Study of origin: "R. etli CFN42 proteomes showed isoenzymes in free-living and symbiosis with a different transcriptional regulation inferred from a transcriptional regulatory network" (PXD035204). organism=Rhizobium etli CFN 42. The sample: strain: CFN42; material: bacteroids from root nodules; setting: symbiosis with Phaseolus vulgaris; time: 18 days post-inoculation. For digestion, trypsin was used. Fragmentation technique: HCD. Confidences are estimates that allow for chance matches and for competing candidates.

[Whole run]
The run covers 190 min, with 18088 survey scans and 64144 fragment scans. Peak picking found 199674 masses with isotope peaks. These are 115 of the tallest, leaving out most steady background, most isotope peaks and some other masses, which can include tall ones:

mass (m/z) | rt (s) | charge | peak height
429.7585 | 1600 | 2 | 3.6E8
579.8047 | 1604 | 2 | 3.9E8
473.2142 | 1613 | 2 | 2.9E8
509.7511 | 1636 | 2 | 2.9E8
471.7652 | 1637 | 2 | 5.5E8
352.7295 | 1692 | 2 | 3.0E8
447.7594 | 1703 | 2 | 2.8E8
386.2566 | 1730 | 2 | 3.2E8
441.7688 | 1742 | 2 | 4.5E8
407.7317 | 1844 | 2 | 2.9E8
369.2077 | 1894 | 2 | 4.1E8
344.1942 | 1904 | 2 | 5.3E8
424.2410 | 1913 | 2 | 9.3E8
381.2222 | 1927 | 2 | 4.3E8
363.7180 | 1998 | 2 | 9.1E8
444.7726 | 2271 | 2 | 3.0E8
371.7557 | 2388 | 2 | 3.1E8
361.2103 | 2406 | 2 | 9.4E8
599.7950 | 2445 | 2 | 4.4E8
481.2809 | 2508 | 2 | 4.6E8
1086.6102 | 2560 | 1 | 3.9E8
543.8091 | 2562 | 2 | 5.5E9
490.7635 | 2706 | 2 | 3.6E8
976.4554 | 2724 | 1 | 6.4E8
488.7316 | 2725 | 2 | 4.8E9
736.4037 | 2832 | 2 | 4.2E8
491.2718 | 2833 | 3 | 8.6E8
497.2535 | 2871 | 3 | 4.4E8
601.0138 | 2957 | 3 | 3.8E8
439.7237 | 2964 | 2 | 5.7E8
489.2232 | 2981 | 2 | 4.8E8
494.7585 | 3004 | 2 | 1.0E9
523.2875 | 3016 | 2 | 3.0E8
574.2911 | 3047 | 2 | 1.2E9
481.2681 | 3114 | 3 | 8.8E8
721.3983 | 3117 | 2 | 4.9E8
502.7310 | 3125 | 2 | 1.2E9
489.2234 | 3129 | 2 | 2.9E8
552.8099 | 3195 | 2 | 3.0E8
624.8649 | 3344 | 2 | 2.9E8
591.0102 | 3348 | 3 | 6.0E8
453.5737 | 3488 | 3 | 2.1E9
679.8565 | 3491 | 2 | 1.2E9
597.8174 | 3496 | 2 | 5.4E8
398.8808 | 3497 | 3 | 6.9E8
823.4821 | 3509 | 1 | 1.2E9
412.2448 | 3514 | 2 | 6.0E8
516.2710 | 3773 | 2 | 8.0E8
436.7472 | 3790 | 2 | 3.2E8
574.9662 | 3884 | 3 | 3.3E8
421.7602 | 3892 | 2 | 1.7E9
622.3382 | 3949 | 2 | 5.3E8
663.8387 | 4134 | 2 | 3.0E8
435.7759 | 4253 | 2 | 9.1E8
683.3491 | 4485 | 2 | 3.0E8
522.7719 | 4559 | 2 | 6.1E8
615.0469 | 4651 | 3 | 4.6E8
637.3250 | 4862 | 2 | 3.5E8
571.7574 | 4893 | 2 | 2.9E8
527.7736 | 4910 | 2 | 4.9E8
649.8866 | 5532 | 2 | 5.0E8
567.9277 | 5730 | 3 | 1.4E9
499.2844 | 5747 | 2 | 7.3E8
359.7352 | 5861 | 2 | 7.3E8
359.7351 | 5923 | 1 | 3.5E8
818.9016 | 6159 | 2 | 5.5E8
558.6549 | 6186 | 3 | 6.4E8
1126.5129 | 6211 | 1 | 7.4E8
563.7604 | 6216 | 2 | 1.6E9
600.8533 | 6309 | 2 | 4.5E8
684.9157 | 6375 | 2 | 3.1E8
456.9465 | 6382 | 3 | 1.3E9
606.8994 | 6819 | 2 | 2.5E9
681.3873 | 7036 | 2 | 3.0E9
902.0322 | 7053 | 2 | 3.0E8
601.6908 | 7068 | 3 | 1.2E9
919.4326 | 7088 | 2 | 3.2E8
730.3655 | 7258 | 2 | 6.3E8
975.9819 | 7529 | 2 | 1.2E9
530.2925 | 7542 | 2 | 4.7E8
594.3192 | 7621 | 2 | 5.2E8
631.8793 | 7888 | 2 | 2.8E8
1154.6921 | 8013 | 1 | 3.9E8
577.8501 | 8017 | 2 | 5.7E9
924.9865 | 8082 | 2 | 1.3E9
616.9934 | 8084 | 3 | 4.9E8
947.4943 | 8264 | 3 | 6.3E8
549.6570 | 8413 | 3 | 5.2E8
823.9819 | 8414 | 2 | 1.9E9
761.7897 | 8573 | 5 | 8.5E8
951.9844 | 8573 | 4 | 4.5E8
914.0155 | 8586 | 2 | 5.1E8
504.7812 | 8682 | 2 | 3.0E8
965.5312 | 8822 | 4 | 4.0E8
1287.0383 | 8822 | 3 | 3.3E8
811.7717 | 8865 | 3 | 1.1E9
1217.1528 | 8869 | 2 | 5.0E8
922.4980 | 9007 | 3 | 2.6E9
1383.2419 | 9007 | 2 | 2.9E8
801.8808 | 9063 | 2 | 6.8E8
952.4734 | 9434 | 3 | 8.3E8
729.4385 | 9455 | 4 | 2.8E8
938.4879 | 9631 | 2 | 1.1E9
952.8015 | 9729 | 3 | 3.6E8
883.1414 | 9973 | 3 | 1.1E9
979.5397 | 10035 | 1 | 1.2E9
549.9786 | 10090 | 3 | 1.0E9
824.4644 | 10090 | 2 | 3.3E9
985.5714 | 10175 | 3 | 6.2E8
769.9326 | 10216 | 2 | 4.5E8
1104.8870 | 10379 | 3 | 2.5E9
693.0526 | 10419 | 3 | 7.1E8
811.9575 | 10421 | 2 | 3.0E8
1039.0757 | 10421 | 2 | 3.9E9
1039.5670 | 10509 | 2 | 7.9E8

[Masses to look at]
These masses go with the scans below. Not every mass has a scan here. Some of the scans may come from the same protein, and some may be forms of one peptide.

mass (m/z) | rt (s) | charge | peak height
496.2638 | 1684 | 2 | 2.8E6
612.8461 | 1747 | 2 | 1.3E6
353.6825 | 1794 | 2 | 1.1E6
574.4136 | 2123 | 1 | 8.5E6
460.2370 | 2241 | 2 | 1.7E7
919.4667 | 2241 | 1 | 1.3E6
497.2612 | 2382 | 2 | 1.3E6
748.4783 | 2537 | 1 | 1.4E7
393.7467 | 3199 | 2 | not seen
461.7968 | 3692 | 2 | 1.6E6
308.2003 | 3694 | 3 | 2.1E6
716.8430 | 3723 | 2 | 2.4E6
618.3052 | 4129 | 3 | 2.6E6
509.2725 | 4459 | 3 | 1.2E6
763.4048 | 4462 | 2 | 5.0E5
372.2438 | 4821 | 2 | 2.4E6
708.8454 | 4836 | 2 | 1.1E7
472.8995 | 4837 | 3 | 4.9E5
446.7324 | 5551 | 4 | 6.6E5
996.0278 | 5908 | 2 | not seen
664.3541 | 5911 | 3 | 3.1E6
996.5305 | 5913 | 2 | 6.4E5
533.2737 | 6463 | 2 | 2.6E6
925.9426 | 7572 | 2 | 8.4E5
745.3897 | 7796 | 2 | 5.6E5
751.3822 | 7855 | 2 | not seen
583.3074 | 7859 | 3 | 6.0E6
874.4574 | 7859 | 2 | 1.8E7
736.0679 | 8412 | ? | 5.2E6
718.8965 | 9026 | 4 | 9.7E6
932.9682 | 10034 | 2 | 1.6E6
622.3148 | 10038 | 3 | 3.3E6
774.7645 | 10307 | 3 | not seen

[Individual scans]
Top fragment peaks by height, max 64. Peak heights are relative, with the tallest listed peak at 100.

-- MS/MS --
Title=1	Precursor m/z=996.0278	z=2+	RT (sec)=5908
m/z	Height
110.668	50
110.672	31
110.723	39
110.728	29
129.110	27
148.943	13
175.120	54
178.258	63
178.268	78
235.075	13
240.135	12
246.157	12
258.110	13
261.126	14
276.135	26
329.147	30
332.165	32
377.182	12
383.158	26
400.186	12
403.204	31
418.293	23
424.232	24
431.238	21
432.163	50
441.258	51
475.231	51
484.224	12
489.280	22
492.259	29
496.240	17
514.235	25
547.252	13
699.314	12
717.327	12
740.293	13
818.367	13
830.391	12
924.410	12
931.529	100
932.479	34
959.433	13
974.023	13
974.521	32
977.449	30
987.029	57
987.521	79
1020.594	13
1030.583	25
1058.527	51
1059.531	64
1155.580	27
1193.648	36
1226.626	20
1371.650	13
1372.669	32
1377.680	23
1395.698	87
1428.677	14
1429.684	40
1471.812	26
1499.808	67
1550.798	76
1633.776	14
Sequences that fit:
  VGQRPNLAAISGTAYPYGR, probability 0.90
Ions assigned: 175.120 is y1 +R, 492.259 is y4 +PYG, 1155.580 is y11, 1226.626 is y12 +A, 1550.798 is y15 +PNL, 441.258 is b4, 1020.594 is b10, 1499.808 is b15, 475.231 is y4-NH3, 424.232 is b4-NH3, 1471.812 is a15, 987.029 is prec-H2O++, 987.521 is prec-NH3++

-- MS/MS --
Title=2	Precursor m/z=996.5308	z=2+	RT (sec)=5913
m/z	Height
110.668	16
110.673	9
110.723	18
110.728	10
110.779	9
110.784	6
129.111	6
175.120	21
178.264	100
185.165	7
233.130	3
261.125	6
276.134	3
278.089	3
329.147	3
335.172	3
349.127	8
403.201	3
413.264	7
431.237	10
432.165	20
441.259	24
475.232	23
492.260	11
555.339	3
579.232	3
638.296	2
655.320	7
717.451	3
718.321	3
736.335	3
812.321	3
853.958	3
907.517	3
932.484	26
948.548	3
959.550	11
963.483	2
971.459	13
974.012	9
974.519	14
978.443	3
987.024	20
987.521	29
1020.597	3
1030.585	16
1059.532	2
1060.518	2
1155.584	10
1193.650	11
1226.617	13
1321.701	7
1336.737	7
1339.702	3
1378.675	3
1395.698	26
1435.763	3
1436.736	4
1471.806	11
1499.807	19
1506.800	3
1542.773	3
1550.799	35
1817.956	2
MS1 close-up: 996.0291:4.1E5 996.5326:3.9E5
Sequences that fit:
  VGQRPNLAAISGTAYPYGR with an M+1 precursor, probability 0.99
Ions assigned: 175.120 is y1 +R, 492.260 is y4 +PYG, 655.320 is y5 +Y, 971.459 is y9, 1155.584 is y11 +AI, 1226.617 is y12 +A, 1339.702 is y13 +L, 1550.799 is y15 +PN, 853.958 is y16++ +R, 441.259 is b4, 907.517 is b9, 1020.597 is b10 +I, 1336.737 is b14, 1499.807 is b15 +Y, 475.232 is y4-NH3, 638.296 is y5-NH3, 1321.701 is y13-H2O, 1436.736 is y14-NH3, 1817.956 is y17-NH3, 413.264 is a4, 1471.806 is a15, 987.024 is prec-H2O++, 987.521 is prec-NH3++

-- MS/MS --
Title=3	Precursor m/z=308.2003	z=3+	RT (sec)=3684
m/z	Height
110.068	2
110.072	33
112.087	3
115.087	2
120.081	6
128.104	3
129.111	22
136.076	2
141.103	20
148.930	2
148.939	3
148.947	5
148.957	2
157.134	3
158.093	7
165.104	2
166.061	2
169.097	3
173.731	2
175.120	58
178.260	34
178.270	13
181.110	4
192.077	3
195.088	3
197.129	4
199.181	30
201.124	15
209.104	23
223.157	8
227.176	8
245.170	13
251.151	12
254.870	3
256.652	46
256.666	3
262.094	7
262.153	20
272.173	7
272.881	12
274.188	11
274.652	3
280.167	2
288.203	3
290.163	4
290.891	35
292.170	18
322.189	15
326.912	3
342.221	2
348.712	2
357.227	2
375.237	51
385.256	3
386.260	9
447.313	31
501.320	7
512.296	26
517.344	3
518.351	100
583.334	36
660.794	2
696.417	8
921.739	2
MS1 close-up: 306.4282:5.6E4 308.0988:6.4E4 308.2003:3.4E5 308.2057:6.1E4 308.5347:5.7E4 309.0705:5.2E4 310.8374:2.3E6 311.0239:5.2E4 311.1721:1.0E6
Sequences that fit:
  IILAHLSR, probability 0.99
Ions assigned: 175.120 is y1 +R, 262.153 is y2 +S, 375.237 is y3 +L, 512.296 is y4 +H, 256.652 is y4++, 583.334 is y5 +A, 292.170 is y5++, 696.417 is y6 +L, 348.712 is y6++, 227.176 is b2 +II, 158.093 is y1-NH3, 357.227 is y3-H2O, 199.181 is a2, 181.110 is int. AH-CO, 201.124 is int. LS, 209.104 is int. AH, 223.157 is int. HL-CO, 251.151 is int. HL, 322.189 is int. LAH, 110.072 is imm(H), 112.087 is imm(R-NH3)

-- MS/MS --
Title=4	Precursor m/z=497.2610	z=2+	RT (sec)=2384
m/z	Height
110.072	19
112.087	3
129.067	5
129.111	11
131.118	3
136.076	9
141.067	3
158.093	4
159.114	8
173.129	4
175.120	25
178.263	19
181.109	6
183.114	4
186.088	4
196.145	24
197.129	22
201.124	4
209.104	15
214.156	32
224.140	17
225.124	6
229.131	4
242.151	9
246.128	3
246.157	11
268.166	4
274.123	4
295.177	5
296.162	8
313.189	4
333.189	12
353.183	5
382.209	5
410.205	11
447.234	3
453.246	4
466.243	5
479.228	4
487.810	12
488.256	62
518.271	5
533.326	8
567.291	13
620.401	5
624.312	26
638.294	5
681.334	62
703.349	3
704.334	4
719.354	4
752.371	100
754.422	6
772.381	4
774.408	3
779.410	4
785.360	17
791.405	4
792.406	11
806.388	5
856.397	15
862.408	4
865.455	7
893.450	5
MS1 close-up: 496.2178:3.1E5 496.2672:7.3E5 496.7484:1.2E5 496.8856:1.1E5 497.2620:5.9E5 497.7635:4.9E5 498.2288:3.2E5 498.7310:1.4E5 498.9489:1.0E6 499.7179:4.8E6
Sequences that fit:
  QLAGGAYSAR, probability 0.99
Ions assigned: 175.120 is y1 +R, 246.157 is y2 +A, 333.189 is y3 +S, 567.291 is y5 +AY, 624.312 is y6 +G, 681.334 is y7 +G, 752.371 is y8 +A, 865.455 is y9 +L, 242.151 is b2 +QL, 313.189 is b3 +A, 158.093 is y1-NH3, 229.131 is y2-NH3, 479.228 is y4-NH3, 224.140 is b2-H2O, 225.124 is b2-NH3, 295.177 is b3-H2O, 296.162 is b3-NH3, 353.183 is b4-NH3, 410.205 is b5-NH3, 214.156 is a2, 488.256 is prec-H2O++, 129.067 is int. AG, 186.088 is int. AGG, 112.087 is imm(R-NH3), 136.076 is imm(Y)

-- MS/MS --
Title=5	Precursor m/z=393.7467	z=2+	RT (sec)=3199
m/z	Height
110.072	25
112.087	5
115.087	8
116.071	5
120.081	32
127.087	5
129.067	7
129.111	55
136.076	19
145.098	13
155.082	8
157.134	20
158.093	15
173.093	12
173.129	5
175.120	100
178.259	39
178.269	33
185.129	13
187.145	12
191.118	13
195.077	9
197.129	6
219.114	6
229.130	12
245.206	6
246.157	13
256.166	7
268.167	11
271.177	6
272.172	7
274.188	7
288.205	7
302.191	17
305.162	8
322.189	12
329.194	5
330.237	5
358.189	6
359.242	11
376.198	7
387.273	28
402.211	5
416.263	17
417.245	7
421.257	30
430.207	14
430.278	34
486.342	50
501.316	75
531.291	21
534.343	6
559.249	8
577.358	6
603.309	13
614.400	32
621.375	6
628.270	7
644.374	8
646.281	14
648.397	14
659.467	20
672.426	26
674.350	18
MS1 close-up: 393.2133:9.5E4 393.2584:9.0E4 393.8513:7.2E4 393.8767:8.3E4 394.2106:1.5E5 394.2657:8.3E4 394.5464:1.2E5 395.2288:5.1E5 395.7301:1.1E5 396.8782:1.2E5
Sequences that fit:
  ATIAAIAR, probability 0.50
  ATLAALAR, probability 0.50
Ions assigned (top candidate): 175.120 is y1 +R, 246.157 is y2 +A, 359.242 is y3 +I, 430.278 is y4 +A, 501.316 is y5 +A, 614.400 is y6 +I, 173.093 is b2 +AT, 158.093 is y1-NH3, 229.130 is y2-NH3, 155.082 is b2-H2O, 268.167 is b3-H2O, 145.098 is a2, 256.166 is int. IAA, 112.087 is imm(R-NH3)

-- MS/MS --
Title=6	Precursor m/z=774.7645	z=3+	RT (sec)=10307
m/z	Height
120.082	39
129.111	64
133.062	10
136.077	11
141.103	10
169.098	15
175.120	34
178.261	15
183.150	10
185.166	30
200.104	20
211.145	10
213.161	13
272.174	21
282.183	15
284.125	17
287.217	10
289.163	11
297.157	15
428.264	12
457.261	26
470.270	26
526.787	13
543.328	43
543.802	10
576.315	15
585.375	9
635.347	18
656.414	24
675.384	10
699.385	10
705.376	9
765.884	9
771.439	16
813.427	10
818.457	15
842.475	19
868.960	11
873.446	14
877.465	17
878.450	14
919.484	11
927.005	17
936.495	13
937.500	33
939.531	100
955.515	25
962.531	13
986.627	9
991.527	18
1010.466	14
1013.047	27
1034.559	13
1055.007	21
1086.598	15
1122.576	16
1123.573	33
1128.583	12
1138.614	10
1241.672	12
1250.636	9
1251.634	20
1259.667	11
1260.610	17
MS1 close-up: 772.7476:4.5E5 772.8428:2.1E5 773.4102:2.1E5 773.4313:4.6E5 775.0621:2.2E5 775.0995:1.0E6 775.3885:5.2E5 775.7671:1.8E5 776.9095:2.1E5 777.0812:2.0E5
Sequences that fit:
  APALLTTESAPLAFPADIPVTAR, probability 0.90
Ions assigned: 175.120 is y1 +R, 543.328 is y5, 656.414 is y6 +I, 771.439 is y7 +D, 842.475 is y8 +A, 939.531 is y9 +P, 470.270 is y9++, 1086.598 is y10 +F, 543.802 is y10++, 169.098 is b2 +AP, 955.515 is b10, 428.264 is y4-H2O, 675.384 is y13-H2O++, 937.500 is b10-H2O, 1034.559 is b11-H2O, 141.103 is a2, 282.183 is int. PAL, 284.125 is int. PAD, 120.082 is imm(F)

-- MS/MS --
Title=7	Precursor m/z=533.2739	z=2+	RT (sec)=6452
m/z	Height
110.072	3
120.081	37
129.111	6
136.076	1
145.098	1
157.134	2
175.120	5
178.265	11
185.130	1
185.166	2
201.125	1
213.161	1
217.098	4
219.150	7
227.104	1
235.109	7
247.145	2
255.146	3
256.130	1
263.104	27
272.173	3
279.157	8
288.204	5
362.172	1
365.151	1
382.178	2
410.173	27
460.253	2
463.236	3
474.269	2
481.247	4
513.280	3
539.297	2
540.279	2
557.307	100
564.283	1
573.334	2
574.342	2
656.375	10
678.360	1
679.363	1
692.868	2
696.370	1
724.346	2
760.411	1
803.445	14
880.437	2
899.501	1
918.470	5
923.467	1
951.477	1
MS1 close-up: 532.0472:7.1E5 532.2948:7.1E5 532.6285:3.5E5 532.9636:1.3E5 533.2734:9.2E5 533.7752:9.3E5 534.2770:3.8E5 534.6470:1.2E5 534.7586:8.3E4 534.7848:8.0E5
Sequences that fit:
  FDFVPSTPR, probability 0.99
Ions assigned: 175.120 is y1 +R, 272.173 is y2 +P, 460.253 is y4 +ST, 557.307 is y5 +P, 279.157 is y5++, 656.375 is y6 +V, 803.445 is y7 +F, 918.470 is y8 +D, 263.104 is b2 +FD, 410.173 is b3 +F, 255.146 is y2-NH3, 539.297 is y5-H2O, 540.279 is y5-NH3, 235.109 is a2, 382.178 is a3, 219.150 is int. FV-CO, 247.145 is int. FV, 362.172 is int. DFV, 120.081 is imm(F)

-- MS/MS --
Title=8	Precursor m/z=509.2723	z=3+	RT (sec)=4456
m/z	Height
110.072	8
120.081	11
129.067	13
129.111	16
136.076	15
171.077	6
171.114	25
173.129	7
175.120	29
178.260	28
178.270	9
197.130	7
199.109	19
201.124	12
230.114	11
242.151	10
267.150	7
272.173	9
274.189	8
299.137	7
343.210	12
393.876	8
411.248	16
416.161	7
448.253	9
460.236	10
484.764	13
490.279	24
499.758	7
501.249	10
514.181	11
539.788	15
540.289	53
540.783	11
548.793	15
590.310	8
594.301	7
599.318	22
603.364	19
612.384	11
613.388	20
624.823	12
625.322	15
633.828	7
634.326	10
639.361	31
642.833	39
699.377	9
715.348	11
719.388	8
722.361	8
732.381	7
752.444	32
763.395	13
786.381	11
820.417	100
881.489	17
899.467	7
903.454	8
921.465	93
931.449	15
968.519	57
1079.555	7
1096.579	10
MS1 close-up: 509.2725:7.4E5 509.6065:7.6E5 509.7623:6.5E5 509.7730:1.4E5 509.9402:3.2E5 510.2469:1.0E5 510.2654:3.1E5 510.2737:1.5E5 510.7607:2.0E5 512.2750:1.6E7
Sequences that fit:
  GALSTQSELVEHVR, probability 0.99
Ions assigned: 175.120 is y1 +R, 274.189 is y2 +V, 411.248 is y3 +H, 540.289 is y4 +E, 639.361 is y5 +V, 752.444 is y6 +L, 881.489 is y7 +E, 968.519 is y8 +S, 484.764 is y8++, 1096.579 is y9 +Q, 548.793 is y9++, 599.318 is y10++ +T, 642.833 is y11++ +S, 699.377 is y12++ +L, 129.067 is b2 +GA, 242.151 is b3 +L, 1079.555 is y9-NH3, 539.788 is y9-H2O++, 590.310 is y10-H2O++, 633.828 is y11-H2O++, 634.326 is y11-NH3++, 110.072 is imm(H)

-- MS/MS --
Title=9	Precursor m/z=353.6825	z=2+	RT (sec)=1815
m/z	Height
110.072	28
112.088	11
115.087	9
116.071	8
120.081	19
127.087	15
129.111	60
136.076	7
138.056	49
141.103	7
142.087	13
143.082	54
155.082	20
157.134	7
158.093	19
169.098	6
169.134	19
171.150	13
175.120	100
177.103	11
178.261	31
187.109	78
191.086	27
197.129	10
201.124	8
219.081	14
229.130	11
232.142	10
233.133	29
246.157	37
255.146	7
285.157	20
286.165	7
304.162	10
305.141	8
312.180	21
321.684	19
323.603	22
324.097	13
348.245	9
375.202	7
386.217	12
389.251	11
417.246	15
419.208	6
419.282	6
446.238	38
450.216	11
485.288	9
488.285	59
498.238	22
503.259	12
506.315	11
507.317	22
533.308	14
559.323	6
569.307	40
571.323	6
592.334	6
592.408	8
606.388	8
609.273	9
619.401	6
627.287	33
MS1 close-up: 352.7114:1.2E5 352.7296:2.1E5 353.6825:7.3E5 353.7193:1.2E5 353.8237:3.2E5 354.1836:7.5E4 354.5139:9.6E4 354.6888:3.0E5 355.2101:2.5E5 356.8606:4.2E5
Sequences that fit: unidentified

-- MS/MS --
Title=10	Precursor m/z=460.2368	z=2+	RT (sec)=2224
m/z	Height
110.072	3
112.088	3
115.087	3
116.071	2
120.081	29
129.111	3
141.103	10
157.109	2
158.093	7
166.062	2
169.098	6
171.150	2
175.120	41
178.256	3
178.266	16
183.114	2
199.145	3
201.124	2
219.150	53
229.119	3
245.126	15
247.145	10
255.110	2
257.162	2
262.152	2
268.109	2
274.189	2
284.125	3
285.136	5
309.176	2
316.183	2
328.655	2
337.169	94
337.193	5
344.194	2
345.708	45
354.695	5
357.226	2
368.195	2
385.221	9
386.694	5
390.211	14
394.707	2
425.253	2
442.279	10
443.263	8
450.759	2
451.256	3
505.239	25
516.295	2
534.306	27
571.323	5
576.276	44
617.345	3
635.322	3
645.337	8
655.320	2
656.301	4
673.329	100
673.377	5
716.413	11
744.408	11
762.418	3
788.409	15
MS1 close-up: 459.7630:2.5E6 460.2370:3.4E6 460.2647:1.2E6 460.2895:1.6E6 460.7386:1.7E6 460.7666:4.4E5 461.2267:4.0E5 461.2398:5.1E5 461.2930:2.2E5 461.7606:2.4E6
Sequences that fit:
  FVPADNTR, probability 0.99
Ions assigned: 175.120 is y1 +R, 390.211 is y3 +NT, 505.239 is y4 +D, 576.276 is y5 +A, 673.329 is y6 +P, 337.169 is y6++, 247.145 is b2 +FV, 344.194 is b3 +P, 157.109 is y1-H2O, 158.093 is y1-NH3, 655.320 is y6-H2O, 656.301 is y6-NH3, 328.655 is y6-NH3++, 219.150 is a2, 141.103 is int. PA-CO, 169.098 is int. PA, 284.125 is int. PAD, 112.088 is imm(R-NH3), 120.081 is imm(F)
Probable co-eluting peptide: LDRPYVR, 2+, precursor 459.76. Ions: 229.119 is b2, 274.189 is y2, 385.221 is b3, 534.306 is y4, 645.337 is b5, 744.408 is b6

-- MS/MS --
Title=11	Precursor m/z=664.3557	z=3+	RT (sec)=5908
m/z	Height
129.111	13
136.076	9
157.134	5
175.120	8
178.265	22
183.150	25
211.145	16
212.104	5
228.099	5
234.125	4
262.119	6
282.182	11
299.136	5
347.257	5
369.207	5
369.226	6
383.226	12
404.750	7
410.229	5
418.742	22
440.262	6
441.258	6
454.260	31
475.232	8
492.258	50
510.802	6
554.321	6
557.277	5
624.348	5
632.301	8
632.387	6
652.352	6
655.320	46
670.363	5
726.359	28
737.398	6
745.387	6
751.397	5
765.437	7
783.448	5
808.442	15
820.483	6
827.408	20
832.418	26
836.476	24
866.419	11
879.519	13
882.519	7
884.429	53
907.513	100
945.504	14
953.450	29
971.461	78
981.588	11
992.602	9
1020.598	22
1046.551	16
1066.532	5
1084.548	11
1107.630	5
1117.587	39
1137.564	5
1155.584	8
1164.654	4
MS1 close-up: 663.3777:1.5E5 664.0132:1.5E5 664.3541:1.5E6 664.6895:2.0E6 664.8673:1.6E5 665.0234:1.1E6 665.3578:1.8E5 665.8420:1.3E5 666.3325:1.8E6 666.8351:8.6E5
The same neutral mass as scan 1, in a different charge state and at about the same time. The peaks in common include that scan's b4, b10, y1, y4 and y11.
Sequences that fit:
  VGQRPNLAAISGTAYPYGR, probability 0.99
Ions assigned: 175.120 is y1 +R, 492.258 is y4 +PYG, 655.320 is y5 +Y, 726.359 is y6 +A, 827.408 is y7 +T, 884.429 is y8 +G, 971.461 is y9 +S, 1084.548 is y10 +I, 1155.584 is y11 +A, 670.363 is y13++ +LA, 441.258 is b4, 652.352 is b6 +PN, 765.437 is b7 +L, 383.226 is b7++, 836.476 is b8 +A, 418.742 is b8++, 907.513 is b9 +A, 454.260 is b9++, 1020.598 is b10 +I, 510.802 is b10++, 1107.630 is b11 +S, 554.321 is b11++, 1164.654 is b12 +G, 475.232 is y4-NH3, 866.419 is y8-H2O, 953.450 is y9-H2O, 1066.532 is y10-H2O, 1137.564 is y11-H2O, 410.229 is b8-NH3++, 624.348 is b13-H2O++, 879.519 is a9, 992.602 is a10, 212.104 is int. PN, 136.076 is imm(Y)

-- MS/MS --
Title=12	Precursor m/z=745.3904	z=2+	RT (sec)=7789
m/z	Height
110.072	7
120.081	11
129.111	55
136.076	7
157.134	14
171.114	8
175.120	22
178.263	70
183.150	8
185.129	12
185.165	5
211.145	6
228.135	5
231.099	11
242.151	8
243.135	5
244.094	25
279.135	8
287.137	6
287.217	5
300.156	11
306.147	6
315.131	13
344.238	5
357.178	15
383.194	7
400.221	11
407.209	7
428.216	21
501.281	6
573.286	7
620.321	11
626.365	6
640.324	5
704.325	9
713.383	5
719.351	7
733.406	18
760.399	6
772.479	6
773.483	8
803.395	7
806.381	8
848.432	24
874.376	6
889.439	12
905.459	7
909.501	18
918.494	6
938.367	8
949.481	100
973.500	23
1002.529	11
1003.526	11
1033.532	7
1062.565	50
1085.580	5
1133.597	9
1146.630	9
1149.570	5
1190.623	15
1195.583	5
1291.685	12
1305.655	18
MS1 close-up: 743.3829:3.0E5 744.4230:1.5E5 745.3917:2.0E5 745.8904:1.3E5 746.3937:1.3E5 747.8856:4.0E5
Sequences that fit:
  LADGAITDLNVMTR, probability 0.99
Ions assigned: 175.120 is y1 +R, 407.209 is y3 +MT, 620.321 is y5 +NV, 733.406 is y6 +L, 848.432 is y7 +D, 949.481 is y8 +T, 1062.565 is y9 +I, 1133.597 is y10 +A, 1190.623 is y11 +G, 1305.655 is y12 +D, 185.129 is b2 +LA, 300.156 is b3 +D, 357.178 is b4 +G, 428.216 is b5 +A, 157.134 is a2, 400.221 is a5, 228.135 is int. LN, 242.151 is int. GAI, 244.094 is int. ADG, 315.131 is int. ADGA

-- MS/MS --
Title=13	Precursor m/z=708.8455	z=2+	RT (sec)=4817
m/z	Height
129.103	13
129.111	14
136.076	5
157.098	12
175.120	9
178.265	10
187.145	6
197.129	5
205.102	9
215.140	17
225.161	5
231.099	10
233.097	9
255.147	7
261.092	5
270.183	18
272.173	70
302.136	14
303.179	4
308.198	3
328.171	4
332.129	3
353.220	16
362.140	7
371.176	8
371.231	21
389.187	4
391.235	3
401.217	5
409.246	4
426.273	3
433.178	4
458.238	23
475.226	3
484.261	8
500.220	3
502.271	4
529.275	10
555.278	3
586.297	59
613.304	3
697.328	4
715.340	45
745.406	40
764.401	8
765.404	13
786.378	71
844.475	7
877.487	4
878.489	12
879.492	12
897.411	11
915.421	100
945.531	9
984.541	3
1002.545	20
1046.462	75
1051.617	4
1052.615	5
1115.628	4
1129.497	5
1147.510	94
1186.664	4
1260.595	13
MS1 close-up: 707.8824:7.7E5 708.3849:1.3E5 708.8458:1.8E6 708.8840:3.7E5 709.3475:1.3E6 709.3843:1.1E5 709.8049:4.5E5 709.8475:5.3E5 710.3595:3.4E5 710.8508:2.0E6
Sequences that fit:
  GVITMEAEGAGEPR, probability 0.99
Ions assigned: 175.120 is y1 +R, 272.173 is y2 +P, 401.217 is y3 +E, 458.238 is y4 +G, 529.275 is y5 +A, 586.297 is y6 +G, 715.340 is y7 +E, 786.378 is y8 +A, 915.421 is y9 +E, 1046.462 is y10 +M, 1147.510 is y11 +T, 1260.595 is y12 +I, 157.098 is b2 +GV, 270.183 is b3 +I, 371.231 is b4 +T, 502.271 is b5 +M, 255.147 is y2-NH3, 697.328 is y7-H2O, 897.411 is y9-H2O, 1129.497 is y11-H2O, 353.220 is b4-H2O, 484.261 is b5-H2O, 613.304 is b6-H2O, 129.103 is a2, 187.145 is int. IT-CO, 197.129 is int. IT-H2O, 205.102 is int. TM-CO, 215.140 is int. IT, 233.097 is int. TM, 261.092 is int. ME, 332.129 is int. MEA, 362.140 is int. TME, 433.178 is int. TMEA, 475.226 is int. ITME

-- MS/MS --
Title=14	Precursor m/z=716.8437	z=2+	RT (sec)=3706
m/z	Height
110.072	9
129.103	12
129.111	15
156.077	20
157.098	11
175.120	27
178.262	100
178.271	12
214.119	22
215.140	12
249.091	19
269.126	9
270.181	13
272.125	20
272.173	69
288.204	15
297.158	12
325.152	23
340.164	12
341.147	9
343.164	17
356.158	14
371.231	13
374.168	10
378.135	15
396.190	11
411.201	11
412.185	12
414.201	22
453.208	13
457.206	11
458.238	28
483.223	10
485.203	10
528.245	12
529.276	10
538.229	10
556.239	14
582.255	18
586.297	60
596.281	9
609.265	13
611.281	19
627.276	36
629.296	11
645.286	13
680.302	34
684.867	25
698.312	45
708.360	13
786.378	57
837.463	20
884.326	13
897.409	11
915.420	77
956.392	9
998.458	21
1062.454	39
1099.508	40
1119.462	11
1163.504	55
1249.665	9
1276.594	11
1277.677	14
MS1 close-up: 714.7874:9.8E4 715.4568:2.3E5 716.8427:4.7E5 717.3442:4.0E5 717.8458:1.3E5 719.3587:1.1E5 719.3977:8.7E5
Relative to scan 13, this peptide measures about 16.00 Da heavier. Shared peaks include that scan's b4, y1, y2, y4, y5, y6, y8 and y9. Moved by the same mass: scan 13's y10 to 1062.454, y11 to 1163.504, y12 to 1276.594.
Sequences that fit:
  GVITM(+15.99)EAEGAGEPR, probability 0.99
Ions assigned: 175.120 is y1 +R, 272.173 is y2 +P, 458.238 is y4 +GE, 529.276 is y5 +A, 586.297 is y6 +G, 786.378 is y8 +AE, 915.420 is y9 +E, 1062.454 is y10 +M(+15.99), 1163.504 is y11 +T, 582.255 is y11++, 1276.594 is y12 +I, 157.098 is b2 +GV, 270.181 is b3 +I, 371.231 is b4 +T, 698.312 is y7-NH3, 897.409 is y9-H2O, 998.458 is y10-CH4SO, 1099.508 is y11-CH4SO, 629.296 is b6-H2O, 129.103 is a2, 215.140 is int. IT, 249.091 is int. TM(+15.99), 378.135 is int. TM(+15.99)E

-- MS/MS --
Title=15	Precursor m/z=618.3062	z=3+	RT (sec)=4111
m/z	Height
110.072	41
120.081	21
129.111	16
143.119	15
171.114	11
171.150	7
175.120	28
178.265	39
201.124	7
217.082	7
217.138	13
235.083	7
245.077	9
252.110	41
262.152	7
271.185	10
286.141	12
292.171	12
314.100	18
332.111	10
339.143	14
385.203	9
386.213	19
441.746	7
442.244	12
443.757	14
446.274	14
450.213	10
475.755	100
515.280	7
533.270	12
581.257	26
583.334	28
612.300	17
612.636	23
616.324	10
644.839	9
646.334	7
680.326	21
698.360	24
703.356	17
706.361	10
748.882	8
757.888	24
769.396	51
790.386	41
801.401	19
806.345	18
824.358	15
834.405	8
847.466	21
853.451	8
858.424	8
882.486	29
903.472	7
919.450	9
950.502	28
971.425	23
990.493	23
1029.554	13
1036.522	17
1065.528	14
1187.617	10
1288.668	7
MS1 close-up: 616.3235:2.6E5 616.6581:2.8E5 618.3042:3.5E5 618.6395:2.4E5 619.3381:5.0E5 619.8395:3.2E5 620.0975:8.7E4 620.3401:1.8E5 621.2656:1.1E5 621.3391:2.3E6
Sequences that fit:
  HNSPETGTFLADHAISR, probability 0.99
Ions assigned: 175.120 is y1 +R, 262.152 is y2 +S, 446.274 is y4 +AI, 583.334 is y5 +H, 292.171 is y5++, 698.360 is y6 +D, 769.396 is y7 +A, 385.203 is y7++, 882.486 is y8 +L, 441.746 is y8++, 1029.554 is y9 +F, 515.280 is y9++, 1187.617 is y11 +GT, 1288.668 is y12 +T, 644.839 is y12++, 757.888 is y14++ +PE, 801.401 is y15++ +S, 858.424 is y16++ +N, 252.110 is b2 +HN, 339.143 is b3 +S, 824.358 is b8, 971.425 is b9 +F, 748.882 is y14-H2O++, 235.083 is b2-NH3, 806.345 is b8-H2O, 612.300 is prec-H2O+++, 612.636 is prec-NH3+++, 201.124 is int. IS, 110.072 is imm(H), 120.081 is imm(F)

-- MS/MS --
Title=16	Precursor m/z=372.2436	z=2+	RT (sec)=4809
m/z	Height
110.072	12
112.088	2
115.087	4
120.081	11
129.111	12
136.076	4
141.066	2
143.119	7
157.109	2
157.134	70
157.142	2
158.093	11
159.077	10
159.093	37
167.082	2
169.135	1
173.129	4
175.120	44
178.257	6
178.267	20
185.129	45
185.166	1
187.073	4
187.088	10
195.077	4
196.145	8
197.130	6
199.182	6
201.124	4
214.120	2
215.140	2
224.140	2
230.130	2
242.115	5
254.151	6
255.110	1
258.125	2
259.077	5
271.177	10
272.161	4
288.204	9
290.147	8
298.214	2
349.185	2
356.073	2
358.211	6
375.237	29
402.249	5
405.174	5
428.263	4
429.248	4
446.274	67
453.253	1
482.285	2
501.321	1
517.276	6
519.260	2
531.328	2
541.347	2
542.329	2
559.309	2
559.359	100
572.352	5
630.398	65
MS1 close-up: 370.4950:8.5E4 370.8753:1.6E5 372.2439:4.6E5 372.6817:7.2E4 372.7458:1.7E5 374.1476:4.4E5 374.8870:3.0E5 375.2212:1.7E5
Sequences that fit:
  LALASLR, probability 0.99
Ions assigned: 175.120 is y1 +R, 288.204 is y2 +L, 375.237 is y3 +S, 446.274 is y4 +A, 559.359 is y5 +L, 630.398 is y6 +A, 185.129 is b2 +LA, 298.214 is b3 +L, 157.109 is y1-H2O, 158.093 is y1-NH3, 271.177 is y2-NH3, 358.211 is y3-NH3, 428.263 is y4-H2O, 429.248 is y4-NH3, 541.347 is y5-H2O, 542.329 is y5-NH3, 157.134 is a2, 141.066 is int. AS-H2O, 159.077 is int. AS, 173.129 is int. SL-CO, 201.124 is int. SL, 254.151 is int. LAS-H2O, 272.161 is int. LAS, 112.088 is imm(R-NH3)

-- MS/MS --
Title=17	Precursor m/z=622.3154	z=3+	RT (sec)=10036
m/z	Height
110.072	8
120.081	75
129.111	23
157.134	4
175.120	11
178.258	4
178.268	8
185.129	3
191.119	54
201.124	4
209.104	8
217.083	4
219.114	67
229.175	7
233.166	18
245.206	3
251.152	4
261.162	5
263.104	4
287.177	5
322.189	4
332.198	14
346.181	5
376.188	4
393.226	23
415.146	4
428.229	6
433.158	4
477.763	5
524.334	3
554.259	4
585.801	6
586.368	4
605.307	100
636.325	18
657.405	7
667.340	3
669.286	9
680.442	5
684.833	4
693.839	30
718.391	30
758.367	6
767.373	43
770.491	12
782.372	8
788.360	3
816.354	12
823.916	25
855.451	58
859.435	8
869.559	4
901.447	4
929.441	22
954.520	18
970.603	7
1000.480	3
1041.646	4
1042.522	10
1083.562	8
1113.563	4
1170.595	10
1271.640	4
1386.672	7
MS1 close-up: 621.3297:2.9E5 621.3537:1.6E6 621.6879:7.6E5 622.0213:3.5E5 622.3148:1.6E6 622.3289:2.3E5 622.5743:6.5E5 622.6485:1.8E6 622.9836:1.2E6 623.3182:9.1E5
Sequences that fit:
  FALFDTSEVHIPDFAR, probability 0.99
Ions assigned: 175.120 is y1 +R, 393.226 is y3 +FA, 605.307 is y5 +PD, 718.391 is y6 +I, 855.451 is y7 +H, 428.229 is y7++, 954.520 is y8 +V, 477.763 is y8++, 1083.562 is y9 +E, 1170.595 is y10 +S, 585.801 is y10++, 1271.640 is y11 +T, 636.325 is y11++, 1386.672 is y12 +D, 693.839 is y12++, 767.373 is y13++ +F, 823.916 is y14++ +L, 859.435 is y15++ +A, 219.114 is b2 +FA, 332.198 is b3 +L, 782.372 is b7, 684.833 is y12-H2O++, 758.367 is y13-H2O++, 191.119 is a2, 157.134 is int. AL-CO, 185.129 is int. AL, 217.083 is int. DT, 233.166 is int. LF-CO, 251.152 is int. HI, 261.162 is int. LF, 263.104 is int. FD, 376.188 is int. LFD, 433.158 is int. DTSE, 110.072 is imm(H), 120.081 is imm(F)

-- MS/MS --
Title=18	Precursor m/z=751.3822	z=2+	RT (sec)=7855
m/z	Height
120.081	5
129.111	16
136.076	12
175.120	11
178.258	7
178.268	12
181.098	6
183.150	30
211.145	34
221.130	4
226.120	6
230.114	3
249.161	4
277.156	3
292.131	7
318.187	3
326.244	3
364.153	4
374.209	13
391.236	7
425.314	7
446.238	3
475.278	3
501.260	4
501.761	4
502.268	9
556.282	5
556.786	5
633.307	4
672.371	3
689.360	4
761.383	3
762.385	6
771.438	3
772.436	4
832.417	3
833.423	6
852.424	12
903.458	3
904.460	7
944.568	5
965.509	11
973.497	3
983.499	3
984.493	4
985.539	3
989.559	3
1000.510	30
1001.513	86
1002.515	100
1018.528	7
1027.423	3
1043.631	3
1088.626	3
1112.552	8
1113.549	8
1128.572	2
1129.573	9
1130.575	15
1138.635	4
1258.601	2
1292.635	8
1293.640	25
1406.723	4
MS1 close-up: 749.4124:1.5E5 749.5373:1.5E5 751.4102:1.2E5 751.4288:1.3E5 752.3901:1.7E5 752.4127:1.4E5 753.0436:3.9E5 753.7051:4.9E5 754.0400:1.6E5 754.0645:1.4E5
Sequences that fit:
  PLYQPAASVEEAAR, probability 0.90
Ions assigned: 175.120 is y1 +R, 446.238 is y4 +EAA, 761.383 is y7 +SVE, 832.417 is y8 +A, 903.458 is y9 +A, 1000.510 is y10 +P, 1128.572 is y11 +Q, 211.145 is b2 +PL, 374.209 is b3 +Y, 502.268 is b4 +Q, 183.150 is a2, 230.114 is int. AAS, 136.076 is imm(Y)

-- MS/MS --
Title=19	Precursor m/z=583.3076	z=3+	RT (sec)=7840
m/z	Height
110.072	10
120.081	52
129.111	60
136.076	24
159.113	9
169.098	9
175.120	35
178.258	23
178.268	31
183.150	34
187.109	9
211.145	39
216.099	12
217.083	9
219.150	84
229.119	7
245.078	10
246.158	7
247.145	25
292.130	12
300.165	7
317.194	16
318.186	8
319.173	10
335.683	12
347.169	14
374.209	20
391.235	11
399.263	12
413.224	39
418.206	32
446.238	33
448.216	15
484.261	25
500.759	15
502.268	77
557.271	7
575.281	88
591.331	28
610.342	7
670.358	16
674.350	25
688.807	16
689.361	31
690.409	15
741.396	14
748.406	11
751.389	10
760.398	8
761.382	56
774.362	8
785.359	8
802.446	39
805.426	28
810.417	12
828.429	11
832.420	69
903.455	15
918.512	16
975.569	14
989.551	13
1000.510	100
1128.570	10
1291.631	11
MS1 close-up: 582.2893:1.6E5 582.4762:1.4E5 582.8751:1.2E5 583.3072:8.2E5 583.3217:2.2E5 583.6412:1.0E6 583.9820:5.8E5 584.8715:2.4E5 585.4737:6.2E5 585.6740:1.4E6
Relative to scan 18, this peptide measures about 246.15 Da heavier. Shared peaks include scan 18's y1, y4, y7, y8, y9, y10 and y11. Shifted by that mass: that scan's b4 to 748.406 (b6 here).
Sequences that fit:
  FVPLYQPAASVEEAAR, probability 0.99
Ions assigned: 175.120 is y1 +R, 246.158 is y2 +A, 317.194 is y3 +A, 446.238 is y4 +E, 575.281 is y5 +E, 674.350 is y6 +V, 761.382 is y7 +S, 832.420 is y8 +A, 903.455 is y9 +A, 1000.510 is y10 +P, 500.759 is y10++, 1128.570 is y11 +Q, 1291.631 is y12 +Y, 751.389 is y14++ +PL, 247.145 is b2 +FV, 748.406 is b6, 300.165 is y3-NH3, 557.271 is y5-H2O, 828.429 is b7-NH3, 219.150 is a2, 159.113 is int. SV-CO, 169.098 is int. PA, 183.150 is int. PL-CO, 187.109 is int. SV, 211.145 is int. PL, 229.119 is int. VE, 292.130 is int. YQ, 374.209 is int. PLY, 502.268 is int. PLYQ, 670.358 is int. PLYQPA, 120.081 is imm(F), 136.076 is imm(Y)

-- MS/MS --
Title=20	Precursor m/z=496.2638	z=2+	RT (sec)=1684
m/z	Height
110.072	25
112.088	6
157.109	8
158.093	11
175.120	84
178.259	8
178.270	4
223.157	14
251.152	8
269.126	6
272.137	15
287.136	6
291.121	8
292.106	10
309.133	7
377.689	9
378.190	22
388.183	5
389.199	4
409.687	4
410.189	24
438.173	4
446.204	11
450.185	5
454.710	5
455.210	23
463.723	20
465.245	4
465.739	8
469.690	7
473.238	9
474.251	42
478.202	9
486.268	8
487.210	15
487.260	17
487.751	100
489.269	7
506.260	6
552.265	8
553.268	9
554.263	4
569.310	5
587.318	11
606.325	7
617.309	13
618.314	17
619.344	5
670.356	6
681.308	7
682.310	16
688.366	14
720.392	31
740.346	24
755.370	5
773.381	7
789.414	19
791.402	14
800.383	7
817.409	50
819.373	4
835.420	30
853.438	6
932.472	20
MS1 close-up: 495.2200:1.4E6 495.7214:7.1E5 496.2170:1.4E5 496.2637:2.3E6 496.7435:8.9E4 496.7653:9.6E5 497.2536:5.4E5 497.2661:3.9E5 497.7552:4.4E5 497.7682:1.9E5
Sequences that fit:
  RDTLTTER, probability 0.99
Ions assigned: 175.120 is y1 +R, 506.260 is y4 +TTE, 619.344 is y5 +L, 720.392 is y6 +T, 835.420 is y7 +D, 272.137 is b2 +RD, 486.268 is b4 +TL, 587.318 is b5 +T, 688.366 is b6 +T, 817.409 is b7 +E, 157.109 is y1-H2O, 158.093 is y1-NH3, 287.136 is y2-NH3, 388.183 is y3-NH3, 569.310 is b5-H2O, 670.356 is b6-H2O, 800.383 is b7-NH3, 789.414 is a7, 487.260 is prec-H2O++, 487.751 is prec-NH3++, 112.088 is imm(R-NH3)
Probable co-eluting peptide: GNHEVM(+15.99)MR, 2+, precursor 495.22. Ions: 309.133 is b3, 438.173 is b4, 552.265 is y4, 681.308 is y5

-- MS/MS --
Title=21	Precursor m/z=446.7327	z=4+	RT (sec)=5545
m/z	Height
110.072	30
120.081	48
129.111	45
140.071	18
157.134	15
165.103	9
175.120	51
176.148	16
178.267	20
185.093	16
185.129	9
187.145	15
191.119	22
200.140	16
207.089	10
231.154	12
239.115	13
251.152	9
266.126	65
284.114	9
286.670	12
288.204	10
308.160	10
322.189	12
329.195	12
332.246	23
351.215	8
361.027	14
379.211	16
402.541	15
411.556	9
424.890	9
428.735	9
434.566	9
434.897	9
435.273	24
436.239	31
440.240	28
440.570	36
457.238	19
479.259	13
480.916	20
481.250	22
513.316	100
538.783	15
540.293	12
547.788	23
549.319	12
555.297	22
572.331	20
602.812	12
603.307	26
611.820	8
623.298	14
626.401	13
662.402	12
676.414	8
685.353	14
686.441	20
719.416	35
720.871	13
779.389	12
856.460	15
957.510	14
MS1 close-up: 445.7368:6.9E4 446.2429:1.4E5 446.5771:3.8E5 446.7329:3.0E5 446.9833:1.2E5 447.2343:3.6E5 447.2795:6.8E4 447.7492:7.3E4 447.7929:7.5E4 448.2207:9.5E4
Sequences that fit:
  ETLAFQHTHFHIFR, probability 0.99
Ions assigned: 175.120 is y1 +R, 322.189 is y2 +F, 435.273 is y3 +I, 572.331 is y4 +H, 286.670 is y4++, 856.460 is y6 +HF, 428.735 is y6++, 957.510 is y7 +T, 479.259 is y7++, 547.788 is y8++ +H, 611.820 is y9++ +Q, 685.353 is y10++ +F, 457.238 is y10+++, 720.871 is y11++ +A, 480.916 is y11+++, 538.783 is y8-H2O++, 602.812 is y9-H2O++, 603.307 is y9-NH3++, 110.072 is imm(H), 120.081 is imm(F), 481.250 is y11+++ M+1

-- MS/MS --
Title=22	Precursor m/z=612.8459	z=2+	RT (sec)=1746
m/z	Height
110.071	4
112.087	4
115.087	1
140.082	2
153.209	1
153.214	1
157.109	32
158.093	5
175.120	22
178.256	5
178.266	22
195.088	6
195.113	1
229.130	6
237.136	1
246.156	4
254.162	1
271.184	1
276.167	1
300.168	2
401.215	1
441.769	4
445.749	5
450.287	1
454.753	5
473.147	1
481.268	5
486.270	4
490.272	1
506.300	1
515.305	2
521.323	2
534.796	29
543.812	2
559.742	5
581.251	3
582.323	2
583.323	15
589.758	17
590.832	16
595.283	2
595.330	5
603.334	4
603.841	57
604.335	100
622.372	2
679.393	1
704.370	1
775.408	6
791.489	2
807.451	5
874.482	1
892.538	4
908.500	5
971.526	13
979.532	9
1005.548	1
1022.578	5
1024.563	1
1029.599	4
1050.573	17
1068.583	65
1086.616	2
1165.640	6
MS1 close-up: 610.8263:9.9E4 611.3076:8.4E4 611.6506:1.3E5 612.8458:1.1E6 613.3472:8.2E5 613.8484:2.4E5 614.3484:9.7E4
Sequences that fit:
  RPPVATGQTAAR, probability 0.99
Ions assigned: 175.120 is y1 +R, 246.156 is y2 +A, 704.370 is y7, 775.408 is y8 +A, 874.482 is y9 +V, 971.526 is y10 +P, 486.270 is y10++, 1068.583 is y11 +P, 534.796 is y11++, 254.162 is b2 +RP, 450.287 is b4 +PV, 521.323 is b5 +A, 622.372 is b6 +T, 679.393 is b7 +G, 807.451 is b8 +Q, 908.500 is b9 +T, 454.753 is b9++, 979.532 is b10 +A, 490.272 is b10++, 1050.573 is b11 +A, 157.109 is y1-H2O, 158.093 is y1-NH3, 229.130 is y2-NH3, 300.168 is y3-NH3, 401.215 is y4-NH3, 237.136 is b2-NH3, 445.749 is b9-H2O++, 481.268 is b10-H2O++, 1022.578 is a11, 603.841 is prec-H2O++, 604.335 is prec-NH3++, 195.113 is int. PP, 112.087 is imm(R-NH3)

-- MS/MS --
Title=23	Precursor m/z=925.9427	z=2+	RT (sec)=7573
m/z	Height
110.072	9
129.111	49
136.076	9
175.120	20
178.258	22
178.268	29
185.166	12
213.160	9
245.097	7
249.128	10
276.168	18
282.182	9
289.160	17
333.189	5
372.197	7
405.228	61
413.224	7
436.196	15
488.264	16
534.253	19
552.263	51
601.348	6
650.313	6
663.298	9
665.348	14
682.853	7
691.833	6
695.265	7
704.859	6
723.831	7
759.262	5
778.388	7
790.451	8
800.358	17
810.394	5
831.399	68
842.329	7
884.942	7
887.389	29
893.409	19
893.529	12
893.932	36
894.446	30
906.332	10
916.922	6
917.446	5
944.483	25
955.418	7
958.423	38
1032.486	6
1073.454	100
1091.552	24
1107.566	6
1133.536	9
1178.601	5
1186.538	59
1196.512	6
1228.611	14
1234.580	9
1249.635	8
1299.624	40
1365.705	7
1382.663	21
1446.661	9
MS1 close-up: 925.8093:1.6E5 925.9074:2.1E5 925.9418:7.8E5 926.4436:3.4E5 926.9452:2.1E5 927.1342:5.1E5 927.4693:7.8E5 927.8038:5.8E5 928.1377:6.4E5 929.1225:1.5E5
Sequences that fit: no confident match

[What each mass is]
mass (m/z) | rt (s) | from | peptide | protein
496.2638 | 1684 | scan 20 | RDTLTTER | celB
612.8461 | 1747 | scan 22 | RPPVATGQTAAR | diguanylate cyclase (Q2JZL5)
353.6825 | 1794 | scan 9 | no label | -
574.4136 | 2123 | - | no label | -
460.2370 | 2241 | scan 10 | FVPADNTR | pgl
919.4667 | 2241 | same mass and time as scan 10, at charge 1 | FVPADNTR | pgl
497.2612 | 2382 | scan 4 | QLAGGAYSAR | L-asparagine operon transcriptional regulator (Repressor) protein, GntR family (Q2K0Y8)
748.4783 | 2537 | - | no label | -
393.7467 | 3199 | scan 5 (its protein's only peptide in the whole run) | ATIAAIAR (I or L uncertain) | Probable transcriptional regulator protein, GntR family (Q2K7X2) (rests on one peptide)
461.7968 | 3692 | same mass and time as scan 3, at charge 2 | IILAHLSR | pssB
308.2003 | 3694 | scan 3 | IILAHLSR | pssB
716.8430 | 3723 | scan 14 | GVITM(+15.99)EAEGAGEPR | pgl
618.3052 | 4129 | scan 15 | HNSPETGTFLADHAISR | pssB
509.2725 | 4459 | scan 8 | GALSTQSELVEHVR | L-asparagine operon transcriptional regulator (Repressor) protein, GntR family (Q2K0Y8)
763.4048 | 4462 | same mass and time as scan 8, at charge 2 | GALSTQSELVEHVR | L-asparagine operon transcriptional regulator (Repressor) protein, GntR family (Q2K0Y8)
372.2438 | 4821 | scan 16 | LALASLR | pssB
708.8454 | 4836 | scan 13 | GVITMEAEGAGEPR | pgl
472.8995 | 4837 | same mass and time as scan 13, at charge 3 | GVITMEAEGAGEPR | pgl
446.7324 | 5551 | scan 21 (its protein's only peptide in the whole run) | ETLAFQHTHFHIFR | Probable transcriptional regulator protein, GntR family (Q2JYS9) (rests on one peptide)
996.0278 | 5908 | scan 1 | VGQRPNLAAISGTAYPYGR | celB
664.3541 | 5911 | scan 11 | VGQRPNLAAISGTAYPYGR | celB
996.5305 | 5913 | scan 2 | VGQRPNLAAISGTAYPYGR with an M+1 precursor | celB
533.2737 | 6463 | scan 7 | FDFVPSTPR | celB
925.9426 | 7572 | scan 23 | no label | -
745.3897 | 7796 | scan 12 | LADGAITDLNVMTR | Hypothetical conserved protein (Q2K064)
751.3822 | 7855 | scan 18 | PLYQPAASVEEAAR | pgl
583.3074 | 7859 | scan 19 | FVPLYQPAASVEEAAR | pgl
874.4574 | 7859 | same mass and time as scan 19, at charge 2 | FVPLYQPAASVEEAAR | pgl
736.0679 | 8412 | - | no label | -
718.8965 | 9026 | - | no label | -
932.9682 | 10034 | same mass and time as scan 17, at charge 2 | FALFDTSEVHIPDFAR | celB
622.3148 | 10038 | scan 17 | FALFDTSEVHIPDFAR | celB
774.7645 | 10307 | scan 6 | APALLTTESAPLAFPADIPVTAR | Hypothetical conserved protein (Q2K064)

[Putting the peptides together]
- Scans 1, 2, 7, 11, 17 and 20: 4 peptides of Cyclic di-GMP-binding protein (celB, Q2K9Z0). These scans cover residues 368-375, 512-546 and 756-764 of its 810 residues.
- Scans 3, 15 and 16: 3 peptides of 3'(2'),5'-bisphosphate nucleotidase CysQ (pssB, Q2K4Z6). These scans cover residues 45-52 and 157-180 of its 265 residues.
- Scans 4 and 8: 2 peptides of L-asparagine operon transcriptional regulator (Repressor) protein, GntR family (RHE_PE00347, Q2K0Y8). These scans cover residues 114-123 and 197-210 of its 263 residues.
- Scans 6 and 12: 2 peptides of Hypothetical conserved protein (RHE_PE00069, Q2K064). These scans cover residues 66-102 of its 186 residues.
- Scans 10, 13, 14, 18 and 19: 4 peptides of 6-phosphogluconolactonase (pgl, Q2KCB7). These scans cover residues 72-79, 99-114 and 161-174 of its 232 residues.